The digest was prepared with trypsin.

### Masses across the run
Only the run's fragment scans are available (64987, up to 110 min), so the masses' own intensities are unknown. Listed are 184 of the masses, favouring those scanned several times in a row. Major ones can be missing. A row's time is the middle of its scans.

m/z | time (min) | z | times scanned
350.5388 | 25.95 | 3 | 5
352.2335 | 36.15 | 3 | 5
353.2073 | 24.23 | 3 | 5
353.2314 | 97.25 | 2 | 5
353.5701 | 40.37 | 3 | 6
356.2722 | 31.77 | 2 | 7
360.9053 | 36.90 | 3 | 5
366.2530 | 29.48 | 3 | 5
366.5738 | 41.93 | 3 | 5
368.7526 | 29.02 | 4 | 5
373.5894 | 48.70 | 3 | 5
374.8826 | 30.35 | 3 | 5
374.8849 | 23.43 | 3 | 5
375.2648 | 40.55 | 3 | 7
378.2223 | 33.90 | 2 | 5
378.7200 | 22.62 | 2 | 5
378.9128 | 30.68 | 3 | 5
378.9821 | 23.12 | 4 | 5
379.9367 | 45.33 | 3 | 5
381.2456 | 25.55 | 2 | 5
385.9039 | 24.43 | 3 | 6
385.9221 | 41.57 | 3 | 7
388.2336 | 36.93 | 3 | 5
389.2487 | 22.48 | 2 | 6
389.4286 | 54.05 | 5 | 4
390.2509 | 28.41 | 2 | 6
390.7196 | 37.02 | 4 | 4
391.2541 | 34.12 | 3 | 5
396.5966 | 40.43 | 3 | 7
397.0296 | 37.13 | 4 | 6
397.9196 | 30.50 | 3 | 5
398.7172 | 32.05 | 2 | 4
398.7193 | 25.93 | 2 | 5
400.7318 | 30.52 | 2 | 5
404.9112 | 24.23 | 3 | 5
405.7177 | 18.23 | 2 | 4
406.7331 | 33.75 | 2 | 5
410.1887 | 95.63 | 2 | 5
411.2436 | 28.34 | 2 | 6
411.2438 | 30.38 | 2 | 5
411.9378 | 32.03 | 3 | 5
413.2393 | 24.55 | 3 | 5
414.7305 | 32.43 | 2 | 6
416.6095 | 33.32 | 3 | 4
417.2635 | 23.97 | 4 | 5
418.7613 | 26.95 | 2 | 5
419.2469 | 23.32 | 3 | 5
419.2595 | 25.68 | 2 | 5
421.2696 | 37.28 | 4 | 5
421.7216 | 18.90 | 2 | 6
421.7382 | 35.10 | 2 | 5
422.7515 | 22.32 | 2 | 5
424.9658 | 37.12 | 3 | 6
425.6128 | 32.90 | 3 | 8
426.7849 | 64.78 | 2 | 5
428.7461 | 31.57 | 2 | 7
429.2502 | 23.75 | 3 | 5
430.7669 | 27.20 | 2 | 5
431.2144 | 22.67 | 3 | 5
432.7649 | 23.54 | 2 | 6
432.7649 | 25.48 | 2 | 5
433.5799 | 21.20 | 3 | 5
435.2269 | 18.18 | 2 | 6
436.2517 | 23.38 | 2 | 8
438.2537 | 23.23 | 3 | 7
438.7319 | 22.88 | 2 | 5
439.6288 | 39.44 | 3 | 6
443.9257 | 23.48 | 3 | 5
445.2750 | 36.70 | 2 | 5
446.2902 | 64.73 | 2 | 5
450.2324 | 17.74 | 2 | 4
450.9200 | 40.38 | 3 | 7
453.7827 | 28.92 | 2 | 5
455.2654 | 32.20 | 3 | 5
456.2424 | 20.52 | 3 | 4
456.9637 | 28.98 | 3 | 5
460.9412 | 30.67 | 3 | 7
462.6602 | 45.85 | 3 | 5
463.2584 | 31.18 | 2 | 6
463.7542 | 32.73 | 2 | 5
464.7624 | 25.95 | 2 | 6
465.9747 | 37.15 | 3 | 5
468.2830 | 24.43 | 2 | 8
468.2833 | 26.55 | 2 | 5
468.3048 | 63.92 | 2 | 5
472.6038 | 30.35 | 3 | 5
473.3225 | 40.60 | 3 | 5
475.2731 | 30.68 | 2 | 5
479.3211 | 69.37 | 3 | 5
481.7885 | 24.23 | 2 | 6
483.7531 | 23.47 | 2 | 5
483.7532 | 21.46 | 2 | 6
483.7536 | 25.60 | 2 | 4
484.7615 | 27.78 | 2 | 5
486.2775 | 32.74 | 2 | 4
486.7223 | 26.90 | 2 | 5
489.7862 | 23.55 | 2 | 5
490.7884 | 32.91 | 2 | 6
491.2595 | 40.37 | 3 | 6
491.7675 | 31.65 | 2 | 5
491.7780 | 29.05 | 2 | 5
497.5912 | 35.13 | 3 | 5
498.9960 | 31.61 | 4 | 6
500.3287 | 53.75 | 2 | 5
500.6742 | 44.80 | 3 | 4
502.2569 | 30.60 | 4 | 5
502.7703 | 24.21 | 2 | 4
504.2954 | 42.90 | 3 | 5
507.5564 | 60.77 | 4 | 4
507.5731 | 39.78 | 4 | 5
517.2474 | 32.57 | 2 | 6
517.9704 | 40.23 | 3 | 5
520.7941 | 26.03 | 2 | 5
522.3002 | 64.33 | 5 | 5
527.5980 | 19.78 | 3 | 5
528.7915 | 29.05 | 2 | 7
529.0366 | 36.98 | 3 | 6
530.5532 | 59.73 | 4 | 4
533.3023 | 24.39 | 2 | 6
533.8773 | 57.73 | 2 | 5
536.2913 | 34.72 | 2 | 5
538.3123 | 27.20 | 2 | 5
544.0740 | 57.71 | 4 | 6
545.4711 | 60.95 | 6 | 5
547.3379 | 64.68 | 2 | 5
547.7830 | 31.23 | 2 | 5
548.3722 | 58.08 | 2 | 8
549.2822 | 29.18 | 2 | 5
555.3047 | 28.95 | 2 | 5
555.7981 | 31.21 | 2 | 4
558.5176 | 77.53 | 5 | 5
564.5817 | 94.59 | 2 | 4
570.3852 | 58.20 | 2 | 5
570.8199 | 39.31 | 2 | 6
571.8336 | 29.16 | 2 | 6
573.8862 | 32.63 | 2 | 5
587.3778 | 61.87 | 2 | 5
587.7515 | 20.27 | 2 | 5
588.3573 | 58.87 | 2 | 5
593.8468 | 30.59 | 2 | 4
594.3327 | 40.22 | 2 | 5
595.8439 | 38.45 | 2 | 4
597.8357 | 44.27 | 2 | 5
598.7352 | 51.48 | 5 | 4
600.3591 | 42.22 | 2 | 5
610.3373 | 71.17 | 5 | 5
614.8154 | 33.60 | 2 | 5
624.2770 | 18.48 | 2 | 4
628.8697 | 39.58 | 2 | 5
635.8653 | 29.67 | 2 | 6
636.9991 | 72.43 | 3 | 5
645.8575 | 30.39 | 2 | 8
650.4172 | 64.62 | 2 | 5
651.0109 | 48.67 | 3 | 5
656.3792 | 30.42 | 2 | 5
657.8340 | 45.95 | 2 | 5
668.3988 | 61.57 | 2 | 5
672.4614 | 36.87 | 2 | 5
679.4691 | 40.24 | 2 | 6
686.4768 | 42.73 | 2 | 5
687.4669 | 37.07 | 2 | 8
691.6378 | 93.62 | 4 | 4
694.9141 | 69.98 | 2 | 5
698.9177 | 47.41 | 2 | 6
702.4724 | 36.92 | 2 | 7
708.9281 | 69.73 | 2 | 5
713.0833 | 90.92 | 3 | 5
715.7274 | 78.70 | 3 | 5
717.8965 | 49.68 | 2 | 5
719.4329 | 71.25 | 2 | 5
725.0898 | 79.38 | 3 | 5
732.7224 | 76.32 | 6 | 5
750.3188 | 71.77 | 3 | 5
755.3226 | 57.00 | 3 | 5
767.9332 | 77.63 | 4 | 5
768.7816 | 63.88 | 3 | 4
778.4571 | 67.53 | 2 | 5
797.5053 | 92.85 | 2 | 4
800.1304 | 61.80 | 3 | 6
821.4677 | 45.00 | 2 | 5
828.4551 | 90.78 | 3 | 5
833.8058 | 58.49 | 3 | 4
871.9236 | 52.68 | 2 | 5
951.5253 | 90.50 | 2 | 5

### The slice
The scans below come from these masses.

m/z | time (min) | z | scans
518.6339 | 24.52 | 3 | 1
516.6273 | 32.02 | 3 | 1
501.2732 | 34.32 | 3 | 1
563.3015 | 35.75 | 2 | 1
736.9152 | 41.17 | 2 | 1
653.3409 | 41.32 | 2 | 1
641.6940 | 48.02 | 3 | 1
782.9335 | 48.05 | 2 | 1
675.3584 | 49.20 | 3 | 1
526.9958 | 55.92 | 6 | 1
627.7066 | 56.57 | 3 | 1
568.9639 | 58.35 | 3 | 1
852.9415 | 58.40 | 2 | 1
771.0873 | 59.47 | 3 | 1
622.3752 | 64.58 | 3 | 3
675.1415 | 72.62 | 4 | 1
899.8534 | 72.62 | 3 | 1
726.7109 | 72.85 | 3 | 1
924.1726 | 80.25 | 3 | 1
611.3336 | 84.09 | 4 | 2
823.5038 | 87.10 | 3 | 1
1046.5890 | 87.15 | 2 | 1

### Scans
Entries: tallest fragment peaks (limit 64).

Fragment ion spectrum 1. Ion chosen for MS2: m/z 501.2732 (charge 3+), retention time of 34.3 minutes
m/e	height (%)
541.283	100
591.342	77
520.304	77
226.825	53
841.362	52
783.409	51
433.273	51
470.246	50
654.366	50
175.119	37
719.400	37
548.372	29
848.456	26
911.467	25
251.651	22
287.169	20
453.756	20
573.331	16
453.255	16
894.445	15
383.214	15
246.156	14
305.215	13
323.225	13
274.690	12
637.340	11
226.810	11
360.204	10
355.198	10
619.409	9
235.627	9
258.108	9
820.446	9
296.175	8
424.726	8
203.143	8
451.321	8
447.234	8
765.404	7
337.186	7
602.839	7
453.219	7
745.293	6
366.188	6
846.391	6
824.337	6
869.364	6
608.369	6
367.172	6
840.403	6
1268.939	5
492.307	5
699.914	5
Proposed peptides:
- [+304.2071]-QSAQELASHAR, 99%
Identified fragments: 175.12: y1, 246.16: y2, 383.21: y3, 470.25: y4, 235.63: y4²⁺, 541.28: y5, 654.37: y6, 783.41: y7, 911.47: y8, 433.27: b1, 520.30: b2, 591.34: b3, 719.40: b4, 366.19: y3-NH3, 453.22: y4-NH3, 637.34: y6-NH3, 765.40: y7-H2O, 894.45: y8-NH3, 447.23: y8-H2O²⁺, 573.33: b3-H2O, 492.31: a2, 258.11: QE internal, 367.17: ASHA internal, 305.22: intact tag

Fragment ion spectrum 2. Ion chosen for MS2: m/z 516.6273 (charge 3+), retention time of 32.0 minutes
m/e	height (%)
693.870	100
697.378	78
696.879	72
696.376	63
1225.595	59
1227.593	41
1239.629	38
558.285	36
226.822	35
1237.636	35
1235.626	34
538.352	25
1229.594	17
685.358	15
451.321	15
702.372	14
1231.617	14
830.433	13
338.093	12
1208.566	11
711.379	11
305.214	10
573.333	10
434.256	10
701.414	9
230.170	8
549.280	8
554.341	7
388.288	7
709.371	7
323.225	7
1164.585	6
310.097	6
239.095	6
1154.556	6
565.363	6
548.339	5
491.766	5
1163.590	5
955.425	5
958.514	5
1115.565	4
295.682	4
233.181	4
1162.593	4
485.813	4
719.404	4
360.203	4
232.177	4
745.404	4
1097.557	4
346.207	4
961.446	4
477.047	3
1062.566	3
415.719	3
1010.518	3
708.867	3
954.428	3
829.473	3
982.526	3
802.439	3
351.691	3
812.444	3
Proposed peptides:
- [+304.2071]-EREQYSK[+304.2071], 90%
Identified fragments: 451.32: y1, 538.35: y2, 701.41: y3, 829.47: y4, 958.51: y5, 434.26: b1, 295.68: b2²⁺, 719.40: b3, 360.20: b3²⁺, 1010.52: b5, 1097.56: b6, 549.28: b6²⁺, 812.44: y4-NH3, 573.33: b2-NH3, 702.37: b3-NH3, 351.69: b3-NH3²⁺, 830.43: b4-NH3, 415.72: b4-NH3²⁺, 982.53: a5, 305.21: intact tag

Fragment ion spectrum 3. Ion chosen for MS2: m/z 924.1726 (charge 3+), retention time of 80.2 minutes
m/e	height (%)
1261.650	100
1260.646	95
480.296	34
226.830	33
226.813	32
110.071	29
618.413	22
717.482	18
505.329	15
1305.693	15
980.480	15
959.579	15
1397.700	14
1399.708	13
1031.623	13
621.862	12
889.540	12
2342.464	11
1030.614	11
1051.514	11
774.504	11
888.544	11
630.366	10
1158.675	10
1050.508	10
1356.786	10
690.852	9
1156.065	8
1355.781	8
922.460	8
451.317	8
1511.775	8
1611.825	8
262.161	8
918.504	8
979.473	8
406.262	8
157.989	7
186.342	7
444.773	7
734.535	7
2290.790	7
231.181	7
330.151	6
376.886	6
Proposed peptides:
- [+304.2071]-TVLVGNAAQTLHPIAGQGFNLGMR as its M+1 isotope, 70%
Identified fragments: 922.46: y8, 979.47: y9, 1050.51: y10, 1260.65: y12, 1397.70: y13, 1611.83: y15, 406.26: b1, 505.33: b2, 618.41: b3, 717.48: b4, 774.50: b5, 888.54: b6, 959.58: b7, 1030.61: b8, 1158.68: b9, 690.85: y13-NH3²⁺, 1355.78: b11-NH3, 110.07: immonium H, 889.54: b6+i, 980.48: y9+i, 1031.62: b8+i, 1051.51: y10+i, 1261.65: y12+i, 1356.79: b11-NH3+i

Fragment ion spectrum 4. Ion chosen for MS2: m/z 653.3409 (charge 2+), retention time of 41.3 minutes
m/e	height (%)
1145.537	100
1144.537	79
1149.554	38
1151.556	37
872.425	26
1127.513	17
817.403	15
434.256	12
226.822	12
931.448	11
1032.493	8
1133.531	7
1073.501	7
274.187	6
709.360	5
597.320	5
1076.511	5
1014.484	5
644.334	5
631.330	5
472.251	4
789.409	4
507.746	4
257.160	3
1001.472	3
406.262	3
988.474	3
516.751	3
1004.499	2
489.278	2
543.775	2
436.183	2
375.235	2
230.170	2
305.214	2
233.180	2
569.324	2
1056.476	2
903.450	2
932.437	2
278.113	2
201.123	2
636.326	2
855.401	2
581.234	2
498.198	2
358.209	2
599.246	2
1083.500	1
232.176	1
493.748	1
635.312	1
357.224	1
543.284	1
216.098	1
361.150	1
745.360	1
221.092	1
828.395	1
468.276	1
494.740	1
Proposed peptides:
- [+304.2071]-EYGYNTVR, 99%
Identified fragments: 274.19: y2, 375.24: y3, 489.28: y4, 709.36: y6, 872.43: y7, 434.26: b1, 597.32: b2, 817.40: b4, 931.45: b5, 1032.49: b6, 257.16: y2-NH3, 357.22: y3-H2O, 358.21: y3-NH3, 472.25: y4-NH3, 635.31: y5-NH3, 855.40: y7-NH3, 636.33: b3-H2O, 1014.48: b6-H2O, 406.26: a1, 569.32: a2, 789.41: a4, 903.45: a5, 1004.50: a6, 644.33: parent-H2O²⁺, 436.18: GYNT internal, 498.20: YGYN internal, 305.21: intact tag

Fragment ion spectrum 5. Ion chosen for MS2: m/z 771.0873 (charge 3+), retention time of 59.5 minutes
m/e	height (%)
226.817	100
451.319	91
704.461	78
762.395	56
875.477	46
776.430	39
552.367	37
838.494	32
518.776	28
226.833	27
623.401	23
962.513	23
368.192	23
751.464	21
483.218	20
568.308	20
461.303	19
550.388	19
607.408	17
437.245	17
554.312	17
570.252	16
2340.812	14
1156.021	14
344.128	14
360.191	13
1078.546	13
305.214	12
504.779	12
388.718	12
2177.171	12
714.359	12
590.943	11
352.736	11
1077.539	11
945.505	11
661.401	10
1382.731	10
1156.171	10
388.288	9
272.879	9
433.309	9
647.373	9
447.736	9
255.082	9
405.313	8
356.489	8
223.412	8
Proposed peptides:
- K[+304.2071]PMDPYVVEEDPGVK[+304.2071], 50%
- [+304.2071]-KPMDPYVVEEDPGVK[+304.2071], 45%
The doubt is over which residue is modified.
Identified fragments for the first candidate: 451.32: y1, 550.39: y2, 607.41: y3, 704.46: y4, 352.74: y4²⁺, 661.40: b3, 776.43: b4, 388.72: b4²⁺, 437.25: b5²⁺, 518.78: b6²⁺, 568.31: b7²⁺, 433.31: y1-H2O, 405.31: a1, 344.13: PMD internal, 360.19: PYV internal, 305.21: intact tag

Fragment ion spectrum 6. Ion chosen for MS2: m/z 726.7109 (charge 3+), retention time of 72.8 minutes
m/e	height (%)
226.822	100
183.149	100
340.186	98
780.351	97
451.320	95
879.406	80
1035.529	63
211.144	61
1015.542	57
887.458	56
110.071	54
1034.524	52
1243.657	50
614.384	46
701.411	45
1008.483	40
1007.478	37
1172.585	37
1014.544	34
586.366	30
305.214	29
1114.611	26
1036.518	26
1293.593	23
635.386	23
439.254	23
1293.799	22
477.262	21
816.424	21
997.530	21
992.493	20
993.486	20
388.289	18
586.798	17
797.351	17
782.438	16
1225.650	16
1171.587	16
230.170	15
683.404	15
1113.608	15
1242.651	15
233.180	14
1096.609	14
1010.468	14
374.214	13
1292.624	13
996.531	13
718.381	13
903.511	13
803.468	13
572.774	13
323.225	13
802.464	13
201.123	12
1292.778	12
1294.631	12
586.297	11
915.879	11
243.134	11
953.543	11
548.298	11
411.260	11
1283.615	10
Proposed peptides:
- [+304.2071]-ENSEDIYAGIEW[+15.9949]K[+304.2071], 40%
Identified fragments: 451.32: y1, 782.44: y3, 548.30: b2, 879.41: b5, 992.49: b6, 1283.62: b9, 635.39: y2-H2O, 439.25: y4-H2O²⁺, 305.21: intact tag

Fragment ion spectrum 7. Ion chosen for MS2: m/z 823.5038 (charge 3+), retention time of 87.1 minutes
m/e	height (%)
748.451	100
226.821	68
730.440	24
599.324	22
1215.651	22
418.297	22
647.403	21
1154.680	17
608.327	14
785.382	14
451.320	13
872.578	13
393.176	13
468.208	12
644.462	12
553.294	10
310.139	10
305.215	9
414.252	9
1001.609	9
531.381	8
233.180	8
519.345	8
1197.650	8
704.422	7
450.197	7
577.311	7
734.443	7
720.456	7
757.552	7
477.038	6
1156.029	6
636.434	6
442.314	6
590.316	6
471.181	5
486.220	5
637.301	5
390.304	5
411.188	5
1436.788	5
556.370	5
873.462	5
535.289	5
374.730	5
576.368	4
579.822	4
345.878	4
Proposed peptides:
- [+304.2071]-LLLLDEPMGALDK[+304.2071]K[+304.2071], 99%
Identified fragments: 451.32: y1, 442.31: y2²⁺, 556.37: y4²⁺, 734.44: y8²⁺, 418.30: b1, 531.38: b2, 644.46: b3, 757.55: b4, 872.58: b5, 1001.61: b6, 390.30: a1, 305.22: intact tag

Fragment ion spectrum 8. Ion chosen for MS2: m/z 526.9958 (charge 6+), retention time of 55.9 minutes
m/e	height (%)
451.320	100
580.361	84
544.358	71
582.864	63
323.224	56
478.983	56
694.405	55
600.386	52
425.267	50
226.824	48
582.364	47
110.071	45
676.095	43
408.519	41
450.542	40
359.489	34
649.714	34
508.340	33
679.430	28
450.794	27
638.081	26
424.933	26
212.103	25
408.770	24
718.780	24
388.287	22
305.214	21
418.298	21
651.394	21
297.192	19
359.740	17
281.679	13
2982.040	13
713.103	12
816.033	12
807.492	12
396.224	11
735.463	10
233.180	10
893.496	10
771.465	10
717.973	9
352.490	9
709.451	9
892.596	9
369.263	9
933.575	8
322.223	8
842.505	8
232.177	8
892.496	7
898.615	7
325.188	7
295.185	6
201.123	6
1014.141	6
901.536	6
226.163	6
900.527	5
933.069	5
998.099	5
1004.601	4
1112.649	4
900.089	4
Proposed peptides:
- [+304.2071]-K[+304.2071]HQK[+304.2071]PVPALNQPGGIVEK[+304.2071], 99%
Identified fragments: 451.32: y1, 226.16: y1²⁺, 580.36: y2, 679.43: y3, 425.27: y5²⁺, 369.26: b1²⁺, 717.97: b4²⁺, 478.98: b4³⁺, 816.03: b6²⁺, 544.36: b6³⁺, 600.39: b8³⁺, 638.08: b9³⁺, 676.10: b10³⁺, 718.78: b11³⁺, 281.68: y2-H2O²⁺, 709.45: b4-NH3²⁺, 212.10: PGG internal, 325.19: PGGI internal, 396.22: PALN internal, 110.07: immonium H, 305.21: intact tag

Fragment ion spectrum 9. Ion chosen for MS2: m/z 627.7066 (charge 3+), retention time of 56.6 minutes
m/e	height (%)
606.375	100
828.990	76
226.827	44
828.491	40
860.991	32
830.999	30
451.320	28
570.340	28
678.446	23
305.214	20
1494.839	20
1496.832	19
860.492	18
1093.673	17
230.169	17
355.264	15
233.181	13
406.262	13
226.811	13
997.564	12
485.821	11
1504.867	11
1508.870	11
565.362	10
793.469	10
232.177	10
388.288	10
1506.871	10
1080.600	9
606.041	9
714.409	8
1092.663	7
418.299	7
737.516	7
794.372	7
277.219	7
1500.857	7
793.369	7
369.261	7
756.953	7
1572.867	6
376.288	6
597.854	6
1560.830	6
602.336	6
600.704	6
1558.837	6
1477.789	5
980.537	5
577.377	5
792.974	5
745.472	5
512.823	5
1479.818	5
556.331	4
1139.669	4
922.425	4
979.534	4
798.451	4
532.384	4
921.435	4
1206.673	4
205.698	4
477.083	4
Proposed peptides:
- [+304.2071]-K[+304.2071]M[+15.9949]GFDLNK[+304.2071], 90%
Identified fragments: 451.32: y1, 565.36: y2, 678.45: y3, 793.47: y4, 997.56: y6, 737.52: b1, 369.26: b1²⁺, 602.34: b5²⁺, 980.54: y6-NH3, 1080.60: y7-CH4SO, 1139.67: b5-CH4SO, 606.38: parent-CH4SO³⁺, 305.21: intact tag

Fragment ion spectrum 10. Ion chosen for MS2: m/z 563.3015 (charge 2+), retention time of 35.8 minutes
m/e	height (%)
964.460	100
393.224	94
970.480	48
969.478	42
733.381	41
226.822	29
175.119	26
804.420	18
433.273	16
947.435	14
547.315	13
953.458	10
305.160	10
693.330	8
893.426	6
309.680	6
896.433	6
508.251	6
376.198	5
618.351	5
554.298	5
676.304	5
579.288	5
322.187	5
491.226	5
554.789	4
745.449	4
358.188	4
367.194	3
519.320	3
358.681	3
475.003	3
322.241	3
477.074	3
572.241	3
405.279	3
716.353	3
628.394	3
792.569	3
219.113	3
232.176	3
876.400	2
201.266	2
Proposed peptides:
- [+304.2071]-QNADAFR, 99%
Identified fragments: 175.12: y1, 322.19: y2, 393.22: y3, 508.25: y4, 579.29: y5, 693.33: y6, 433.27: b1, 547.32: b2, 618.35: b3, 733.38: b4, 804.42: b5, 305.16: y2-NH3, 376.20: y3-NH3, 491.23: y4-NH3, 676.30: y6-NH3, 716.35: b4-NH3, 405.28: a1, 519.32: a2, 554.30: parent-H2O²⁺, 554.79: parent-NH3²⁺, 219.11: AF internal

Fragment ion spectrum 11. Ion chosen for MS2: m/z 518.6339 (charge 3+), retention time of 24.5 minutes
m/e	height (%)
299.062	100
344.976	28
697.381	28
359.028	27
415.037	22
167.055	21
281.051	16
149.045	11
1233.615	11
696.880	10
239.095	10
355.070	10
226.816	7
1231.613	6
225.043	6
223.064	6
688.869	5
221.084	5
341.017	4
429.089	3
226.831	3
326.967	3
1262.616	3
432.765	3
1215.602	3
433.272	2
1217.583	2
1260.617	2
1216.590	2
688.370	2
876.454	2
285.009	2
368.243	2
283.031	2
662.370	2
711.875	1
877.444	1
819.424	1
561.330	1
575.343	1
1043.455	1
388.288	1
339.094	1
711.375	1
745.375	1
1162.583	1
Proposed peptides:
- [+304.2071]-QQEEQK[+304.2071]R, 65%
Identified fragments: 368.24: y3²⁺, 432.77: y4²⁺, 433.27: b1, 561.33: b2, 819.42: b4

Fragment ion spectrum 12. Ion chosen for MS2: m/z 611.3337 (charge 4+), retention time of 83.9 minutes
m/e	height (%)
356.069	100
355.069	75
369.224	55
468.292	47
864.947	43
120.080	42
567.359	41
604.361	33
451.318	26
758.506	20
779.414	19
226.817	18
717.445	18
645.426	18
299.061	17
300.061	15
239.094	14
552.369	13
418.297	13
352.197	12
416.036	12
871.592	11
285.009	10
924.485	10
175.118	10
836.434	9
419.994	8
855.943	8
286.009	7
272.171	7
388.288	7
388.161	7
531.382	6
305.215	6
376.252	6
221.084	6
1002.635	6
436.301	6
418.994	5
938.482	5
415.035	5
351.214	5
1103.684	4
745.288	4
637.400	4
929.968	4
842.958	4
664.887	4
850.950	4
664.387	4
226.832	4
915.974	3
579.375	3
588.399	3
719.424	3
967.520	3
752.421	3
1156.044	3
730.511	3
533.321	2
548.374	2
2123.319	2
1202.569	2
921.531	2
Proposed peptides:
- [+304.2071]-LIGGLIMTHSDDNGFVVPPR, 99%
Identified fragments: 175.12: y1, 272.17: y2, 369.22: y3, 468.29: y4, 567.36: y5, 1202.57: y11, 418.30: b1, 531.38: b2, 588.40: b3, 645.43: b4, 758.51: b5, 871.59: b6, 1002.64: b7, 1103.68: b8, 664.39: b10²⁺, 779.41: b12²⁺, 836.43: b13²⁺, 864.95: b14²⁺, 938.48: b15²⁺, 351.21: y3-H2O, 352.20: y3-NH3, 855.94: b14-H2O²⁺, 929.97: b15-NH3²⁺, 730.51: a5, 120.08: immonium F, 305.22: intact tag, 664.89: b10²⁺+i

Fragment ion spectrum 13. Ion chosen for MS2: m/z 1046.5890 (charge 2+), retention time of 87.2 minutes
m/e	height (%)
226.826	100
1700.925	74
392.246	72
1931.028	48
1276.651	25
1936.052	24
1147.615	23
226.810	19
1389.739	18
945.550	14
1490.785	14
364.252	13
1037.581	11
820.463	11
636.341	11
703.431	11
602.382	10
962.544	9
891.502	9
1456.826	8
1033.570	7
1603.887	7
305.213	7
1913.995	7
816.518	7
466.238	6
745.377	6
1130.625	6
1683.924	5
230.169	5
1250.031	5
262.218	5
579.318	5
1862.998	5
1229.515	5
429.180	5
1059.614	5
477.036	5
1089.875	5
Proposed peptides:
- [+304.2071]-SPLTLENAAAALGIYQR, 99%
Identified fragments: 466.24: y3, 579.32: y4, 636.34: y5, 820.46: y7, 891.50: y8, 962.54: y9, 1033.57: y10, 1147.62: y11, 1276.65: y12, 1389.74: y13, 1490.79: y14, 1603.89: y15, 1700.93: y16, 392.25: b1, 602.38: b3, 703.43: b4, 816.52: b5, 945.55: b6, 1059.61: b7, 1130.63: b8, 1456.83: b12, 1683.92: y16-NH3, 364.25: a1, 1037.58: parent-H2O²⁺, 305.21: intact tag

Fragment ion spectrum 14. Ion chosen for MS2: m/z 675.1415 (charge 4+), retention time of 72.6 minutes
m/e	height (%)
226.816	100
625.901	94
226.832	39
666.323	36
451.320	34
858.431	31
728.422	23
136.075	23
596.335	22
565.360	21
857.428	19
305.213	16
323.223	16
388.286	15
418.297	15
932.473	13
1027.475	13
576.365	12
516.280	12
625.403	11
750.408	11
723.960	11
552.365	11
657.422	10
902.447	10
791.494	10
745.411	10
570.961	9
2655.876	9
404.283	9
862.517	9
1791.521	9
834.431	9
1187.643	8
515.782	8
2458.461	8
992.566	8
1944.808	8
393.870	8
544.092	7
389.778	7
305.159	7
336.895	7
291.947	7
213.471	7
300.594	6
Proposed peptides:
- [+304.2071]-IAESIK[+304.2071]PVYNM[+15.9949]VYNK[+304.2071], 98%
Identified fragments: 451.32: y1, 565.36: y2, 728.42: y3, 418.30: b1, 625.90: b6²⁺, 723.96: b8²⁺, 862.52: b10²⁺, 136.08: immonium Y, 305.21: intact tag

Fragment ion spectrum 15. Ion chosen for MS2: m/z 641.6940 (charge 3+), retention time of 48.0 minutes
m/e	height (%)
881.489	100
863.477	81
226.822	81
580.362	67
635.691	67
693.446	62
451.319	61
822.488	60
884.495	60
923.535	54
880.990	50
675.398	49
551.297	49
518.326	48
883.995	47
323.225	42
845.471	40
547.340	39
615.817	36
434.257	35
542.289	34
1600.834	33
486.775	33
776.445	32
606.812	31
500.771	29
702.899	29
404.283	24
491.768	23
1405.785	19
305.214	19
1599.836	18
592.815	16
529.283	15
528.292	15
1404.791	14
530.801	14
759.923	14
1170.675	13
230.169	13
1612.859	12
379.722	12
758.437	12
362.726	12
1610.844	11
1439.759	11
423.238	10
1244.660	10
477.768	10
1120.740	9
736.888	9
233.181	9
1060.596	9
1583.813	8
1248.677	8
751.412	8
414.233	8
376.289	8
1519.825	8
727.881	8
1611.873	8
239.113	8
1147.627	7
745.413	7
Proposed peptides:
- [+304.2071]-ELQTSHTELEK[+304.2071], 99%
Identified fragments: 451.32: y1, 580.36: y2, 693.45: y3, 822.49: y4, 923.54: y5, 1060.60: y6, 530.80: y6²⁺, 1147.63: y7, 1248.68: y8, 745.41: y10²⁺, 434.26: b1, 547.34: b2, 675.40: b3, 776.45: b4, 863.48: b5, 500.77: b6²⁺, 551.30: b7²⁺, 615.82: b8²⁺, 758.44: b4-H2O, 845.47: b5-H2O, 491.77: b6-H2O²⁺, 542.29: b7-H2O²⁺, 606.81: b8-H2O²⁺, 727.88: b10-H2O²⁺, 635.69: parent-H2O³⁺, 239.11: HT internal, 305.21: intact tag

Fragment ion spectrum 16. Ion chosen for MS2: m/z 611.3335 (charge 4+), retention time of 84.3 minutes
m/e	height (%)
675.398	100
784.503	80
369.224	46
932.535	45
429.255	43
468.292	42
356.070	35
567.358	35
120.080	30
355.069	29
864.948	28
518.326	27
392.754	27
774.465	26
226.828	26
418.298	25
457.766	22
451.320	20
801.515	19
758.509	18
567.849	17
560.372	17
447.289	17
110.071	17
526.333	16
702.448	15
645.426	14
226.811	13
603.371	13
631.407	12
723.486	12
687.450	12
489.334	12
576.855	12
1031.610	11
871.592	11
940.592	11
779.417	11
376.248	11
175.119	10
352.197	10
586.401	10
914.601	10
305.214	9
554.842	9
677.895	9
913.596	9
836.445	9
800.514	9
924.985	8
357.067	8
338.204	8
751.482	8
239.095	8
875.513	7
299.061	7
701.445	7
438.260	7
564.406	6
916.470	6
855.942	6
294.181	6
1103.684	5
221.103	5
Same precursor as scan 12 and at about the same time. Shared peaks include scan 12's b8, b12²⁺, b13²⁺, b14²⁺, y1, y3, y4 and y5.
Proposed peptides:
- [+304.2071]-LIGGLIMTHSDDNGFVVPPR, 99%
Identified fragments: 175.12: y1, 369.22: y3, 468.29: y4, 567.36: y5, 418.30: b1, 645.43: b4, 758.51: b5, 871.59: b6, 1103.68: b8, 779.42: b12²⁺, 836.45: b13²⁺, 864.95: b14²⁺, 352.20: y3-NH3, 855.94: b14-H2O²⁺, 294.18: VPP internal, 110.07: immonium H, 120.08: immonium F, 305.21: intact tag

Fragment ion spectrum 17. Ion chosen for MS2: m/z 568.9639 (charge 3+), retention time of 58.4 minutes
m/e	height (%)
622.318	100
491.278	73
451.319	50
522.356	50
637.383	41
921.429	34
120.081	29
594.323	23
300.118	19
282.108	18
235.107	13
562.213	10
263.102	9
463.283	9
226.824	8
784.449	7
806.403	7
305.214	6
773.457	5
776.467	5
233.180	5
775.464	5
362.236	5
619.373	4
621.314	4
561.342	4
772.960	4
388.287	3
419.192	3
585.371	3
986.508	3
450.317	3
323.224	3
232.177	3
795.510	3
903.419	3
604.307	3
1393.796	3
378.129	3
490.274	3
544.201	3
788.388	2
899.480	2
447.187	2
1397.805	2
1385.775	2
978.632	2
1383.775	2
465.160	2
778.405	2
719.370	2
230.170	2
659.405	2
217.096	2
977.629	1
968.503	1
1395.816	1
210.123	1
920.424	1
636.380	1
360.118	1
Proposed peptides:
- [+304.2071]-GEMPSDFDAK[+304.2071], 99%
Identified fragments: 451.32: y1, 522.36: y2, 637.38: y3, 784.45: y4, 899.48: y5, 986.51: y6, 362.24: b1, 491.28: b2, 622.32: b3, 719.37: b4, 806.40: b5, 921.43: b6, 619.37: y3-H2O, 968.50: y6-H2O, 604.31: b3-H2O, 788.39: b5-H2O, 903.42: b6-H2O, 463.28: a2, 594.32: a3, 778.41: a5, 235.11: DF-CO internal, 263.10: DF internal, 282.11: PSD-H2O internal, 300.12: PSD internal, 378.13: DFD internal, 447.19: PSDF internal, 465.16: SDFD internal, 562.21: PSDFD internal, 120.08: immonium F, 305.21: intact tag

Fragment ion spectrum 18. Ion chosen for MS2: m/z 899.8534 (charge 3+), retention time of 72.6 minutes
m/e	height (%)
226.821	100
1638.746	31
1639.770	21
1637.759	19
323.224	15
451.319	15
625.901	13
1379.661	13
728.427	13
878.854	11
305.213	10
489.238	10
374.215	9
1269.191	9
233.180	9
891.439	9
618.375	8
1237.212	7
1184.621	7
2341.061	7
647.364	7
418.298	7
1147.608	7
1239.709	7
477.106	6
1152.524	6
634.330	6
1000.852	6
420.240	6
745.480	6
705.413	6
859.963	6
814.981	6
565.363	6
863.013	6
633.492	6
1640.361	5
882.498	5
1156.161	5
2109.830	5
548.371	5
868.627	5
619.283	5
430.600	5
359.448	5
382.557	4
Same neutral mass as scan 14, in a different charge state and at about the same time. The peaks in common include that scan's b1, b6²⁺, y1, y2 and y3.
Proposed peptides:
- [+304.2071]-IAESIK[+304.2071]PVYNM[+15.9949]VYNK[+304.2071], 90%
Identified fragments: 451.32: y1, 565.36: y2, 728.43: y3, 418.30: b1, 618.38: b3, 705.41: b4, 625.90: b6²⁺, 305.21: intact tag

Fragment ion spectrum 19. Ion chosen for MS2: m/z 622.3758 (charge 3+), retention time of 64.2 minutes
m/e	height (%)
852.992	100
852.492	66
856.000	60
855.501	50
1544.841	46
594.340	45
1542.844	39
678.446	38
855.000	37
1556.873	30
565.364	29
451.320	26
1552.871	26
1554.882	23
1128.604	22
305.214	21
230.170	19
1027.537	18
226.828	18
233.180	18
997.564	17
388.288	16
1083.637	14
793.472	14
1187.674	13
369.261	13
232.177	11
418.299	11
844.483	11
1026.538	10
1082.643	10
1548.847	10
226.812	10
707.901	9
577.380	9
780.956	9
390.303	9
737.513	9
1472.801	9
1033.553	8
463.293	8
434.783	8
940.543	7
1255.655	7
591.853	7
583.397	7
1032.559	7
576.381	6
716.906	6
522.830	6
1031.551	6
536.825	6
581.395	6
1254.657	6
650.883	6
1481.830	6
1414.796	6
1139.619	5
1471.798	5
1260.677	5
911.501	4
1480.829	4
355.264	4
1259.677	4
Relative to scan 9, this peptide measures about 15.99 Da lighter. The peaks in common include scan 9's b1, b1²⁺, y1, y2, y3, y4 and y6. Shifted by that mass, divided by the ion's charge: that scan's b5²⁺ to 594.34.
Proposed peptides:
- [+304.2071]-K[+304.2071]MGFDLNK[+304.2071], 99%
Identified fragments: 451.32: y1, 565.36: y2, 678.45: y3, 793.47: y4, 940.54: y5, 997.56: y6, 1128.60: y7, 737.51: b1, 369.26: b1²⁺, 434.78: b2²⁺, 463.29: b3²⁺, 536.83: b4²⁺, 1187.67: b5, 594.34: b5²⁺, 650.88: b6²⁺, 1414.80: b7, 707.90: b7²⁺, 305.21: intact tag

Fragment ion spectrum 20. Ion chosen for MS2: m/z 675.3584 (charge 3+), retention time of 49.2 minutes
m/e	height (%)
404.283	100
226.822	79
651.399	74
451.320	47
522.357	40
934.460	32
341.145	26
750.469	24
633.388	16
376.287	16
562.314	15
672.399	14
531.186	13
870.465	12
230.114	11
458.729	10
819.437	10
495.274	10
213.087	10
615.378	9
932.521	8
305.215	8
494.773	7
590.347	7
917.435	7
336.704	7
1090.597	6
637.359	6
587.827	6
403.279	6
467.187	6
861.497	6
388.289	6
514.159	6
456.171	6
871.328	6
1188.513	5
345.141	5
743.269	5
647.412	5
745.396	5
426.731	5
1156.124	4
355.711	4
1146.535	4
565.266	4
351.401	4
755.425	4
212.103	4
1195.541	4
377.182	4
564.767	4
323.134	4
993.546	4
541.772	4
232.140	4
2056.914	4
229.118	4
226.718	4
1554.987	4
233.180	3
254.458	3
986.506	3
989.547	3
Proposed peptides:
- [+304.2071]-VPNGM[+15.9949]DPDQVEAK[+304.2071], 99%
Identified fragments: 451.32: y1, 522.36: y2, 651.40: y3, 750.47: y4, 993.55: y6, 1090.60: y7, 404.28: b1, 615.38: b3, 672.40: b4, 819.44: b5, 934.46: b6, 1146.54: b8, 633.39: y3-H2O, 861.50: y5-NH3, 870.47: b6-CH4SO, 917.44: b6-NH3, 376.29: a1, 212.10: PN internal, 213.09: DP internal, 229.12: VE internal, 341.15: PDQ internal, 456.17: DPDQ internal, 531.19: PNGM[+15.9949]D internal, 305.22: intact tag

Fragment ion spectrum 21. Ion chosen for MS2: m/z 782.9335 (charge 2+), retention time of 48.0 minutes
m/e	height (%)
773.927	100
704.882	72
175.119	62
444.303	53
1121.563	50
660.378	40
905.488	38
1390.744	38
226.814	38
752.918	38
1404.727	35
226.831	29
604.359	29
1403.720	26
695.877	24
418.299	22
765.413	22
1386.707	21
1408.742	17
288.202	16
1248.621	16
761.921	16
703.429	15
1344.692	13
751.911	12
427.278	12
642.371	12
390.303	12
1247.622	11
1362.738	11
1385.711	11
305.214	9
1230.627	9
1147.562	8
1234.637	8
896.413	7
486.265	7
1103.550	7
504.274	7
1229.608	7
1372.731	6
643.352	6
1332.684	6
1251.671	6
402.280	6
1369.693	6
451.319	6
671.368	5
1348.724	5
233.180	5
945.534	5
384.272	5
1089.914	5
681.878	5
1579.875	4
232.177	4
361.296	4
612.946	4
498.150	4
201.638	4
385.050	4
Proposed peptides:
- [+304.2071]-LGEVSDTDIRR, 99%
Identified fragments: 175.12: y1, 444.30: y3, 660.38: y5, 1147.56: y10, 418.30: b1, 604.36: b3, 703.43: b4, 905.49: b6, 1121.56: b8, 1234.64: b9, 1390.74: b10, 695.88: b10²⁺, 427.28: y3-NH3, 642.37: y5-H2O, 643.35: y5-NH3, 1103.55: b8-H2O, 1372.73: b10-H2O, 390.30: a1, 773.93: parent-H2O²⁺, 486.27: TDIR internal, 305.21: intact tag

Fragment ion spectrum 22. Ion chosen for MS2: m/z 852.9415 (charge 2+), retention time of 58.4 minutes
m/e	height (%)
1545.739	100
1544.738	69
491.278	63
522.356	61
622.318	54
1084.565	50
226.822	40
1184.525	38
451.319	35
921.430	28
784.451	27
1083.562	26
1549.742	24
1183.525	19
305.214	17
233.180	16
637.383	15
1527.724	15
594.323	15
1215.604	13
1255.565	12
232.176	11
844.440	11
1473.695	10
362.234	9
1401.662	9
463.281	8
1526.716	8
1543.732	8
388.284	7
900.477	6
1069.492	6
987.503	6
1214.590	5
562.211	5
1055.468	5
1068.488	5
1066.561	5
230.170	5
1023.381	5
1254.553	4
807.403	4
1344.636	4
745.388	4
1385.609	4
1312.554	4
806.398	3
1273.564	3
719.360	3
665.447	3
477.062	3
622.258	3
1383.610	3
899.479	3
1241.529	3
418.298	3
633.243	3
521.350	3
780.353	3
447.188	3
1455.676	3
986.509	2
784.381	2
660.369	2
Same neutral mass as scan 17, in a different charge state and at about the same time. Shared peaks include that scan's b5, b6, y1, y2, y3, y4, y5 and y6.
Proposed peptides:
- [+304.2071]-GEMPSDFDAK[+304.2071], 99%
Identified fragments: 451.32: y1, 522.36: y2, 637.38: y3, 784.45: y4, 899.48: y5, 986.51: y6, 1083.56: y7, 362.23: b1, 491.28: b2, 622.32: b3, 806.40: b5, 921.43: b6, 1068.49: b7, 1183.53: b8, 1254.55: b9, 463.28: a2, 594.32: a3, 447.19: PSDF internal, 562.21: PSDFD internal, 305.21: intact tag, 1069.49: b7+i

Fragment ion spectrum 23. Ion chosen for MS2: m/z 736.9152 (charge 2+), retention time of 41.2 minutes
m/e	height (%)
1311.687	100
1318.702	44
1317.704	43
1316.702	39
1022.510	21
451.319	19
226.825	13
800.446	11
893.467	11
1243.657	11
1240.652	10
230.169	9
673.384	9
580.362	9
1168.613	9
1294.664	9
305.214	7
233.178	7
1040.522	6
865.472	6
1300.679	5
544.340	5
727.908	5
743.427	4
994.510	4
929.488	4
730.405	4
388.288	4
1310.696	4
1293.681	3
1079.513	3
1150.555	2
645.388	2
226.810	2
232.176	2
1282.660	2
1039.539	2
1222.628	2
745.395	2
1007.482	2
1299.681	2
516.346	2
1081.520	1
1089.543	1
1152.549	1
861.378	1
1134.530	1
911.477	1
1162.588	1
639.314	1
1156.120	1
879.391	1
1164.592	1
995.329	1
Proposed peptides: no reliable match

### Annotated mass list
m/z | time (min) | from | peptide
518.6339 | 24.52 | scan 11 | [+304.2071]-QQEEQK[+304.2071]R (uncertain)
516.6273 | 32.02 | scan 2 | [+304.2071]-EREQYSK[+304.2071]
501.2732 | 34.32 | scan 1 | [+304.2071]-QSAQELASHAR
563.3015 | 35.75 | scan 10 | [+304.2071]-QNADAFR
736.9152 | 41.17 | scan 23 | unknown
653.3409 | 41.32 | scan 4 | [+304.2071]-EYGYNTVR
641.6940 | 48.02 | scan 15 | [+304.2071]-ELQTSHTELEK[+304.2071]
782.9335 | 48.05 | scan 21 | [+304.2071]-LGEVSDTDIRR
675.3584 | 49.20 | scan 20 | [+304.2071]-VPNGM[+15.9949]DPDQVEAK[+304.2071]
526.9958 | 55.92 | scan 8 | [+304.2071]-K[+304.2071]HQK[+304.2071]PVPALNQPGGIVEK[+304.2071]
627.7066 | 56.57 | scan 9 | [+304.2071]-K[+304.2071]M[+15.9949]GFDLNK[+304.2071]
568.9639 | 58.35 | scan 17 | [+304.2071]-GEMPSDFDAK[+304.2071]
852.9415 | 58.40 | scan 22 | [+304.2071]-GEMPSDFDAK[+304.2071]
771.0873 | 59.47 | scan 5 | K[+304.2071]PMDPYVVEEDPGVK[+304.2071] (site uncertain)
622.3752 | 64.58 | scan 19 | [+304.2071]-K[+304.2071]MGFDLNK[+304.2071]
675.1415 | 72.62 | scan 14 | [+304.2071]-IAESIK[+304.2071]PVYNM[+15.9949]VYNK[+304.2071]
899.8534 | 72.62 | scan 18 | [+304.2071]-IAESIK[+304.2071]PVYNM[+15.9949]VYNK[+304.2071]
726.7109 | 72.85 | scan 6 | [+304.2071]-ENSEDIYAGIEW[+15.9949]K[+304.2071] (only a guess)
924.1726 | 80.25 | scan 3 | [+304.2071]-TVLVGNAAQTLHPIAGQGFNLGMR as its M+1 isotope (uncertain)
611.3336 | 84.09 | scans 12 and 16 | [+304.2071]-LIGGLIMTHSDDNGFVVPPR
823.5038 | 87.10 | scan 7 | [+304.2071]-LLLLDEPMGALDK[+304.2071]K[+304.2071]
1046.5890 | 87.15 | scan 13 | [+304.2071]-SPLTLENAAAALGIYQR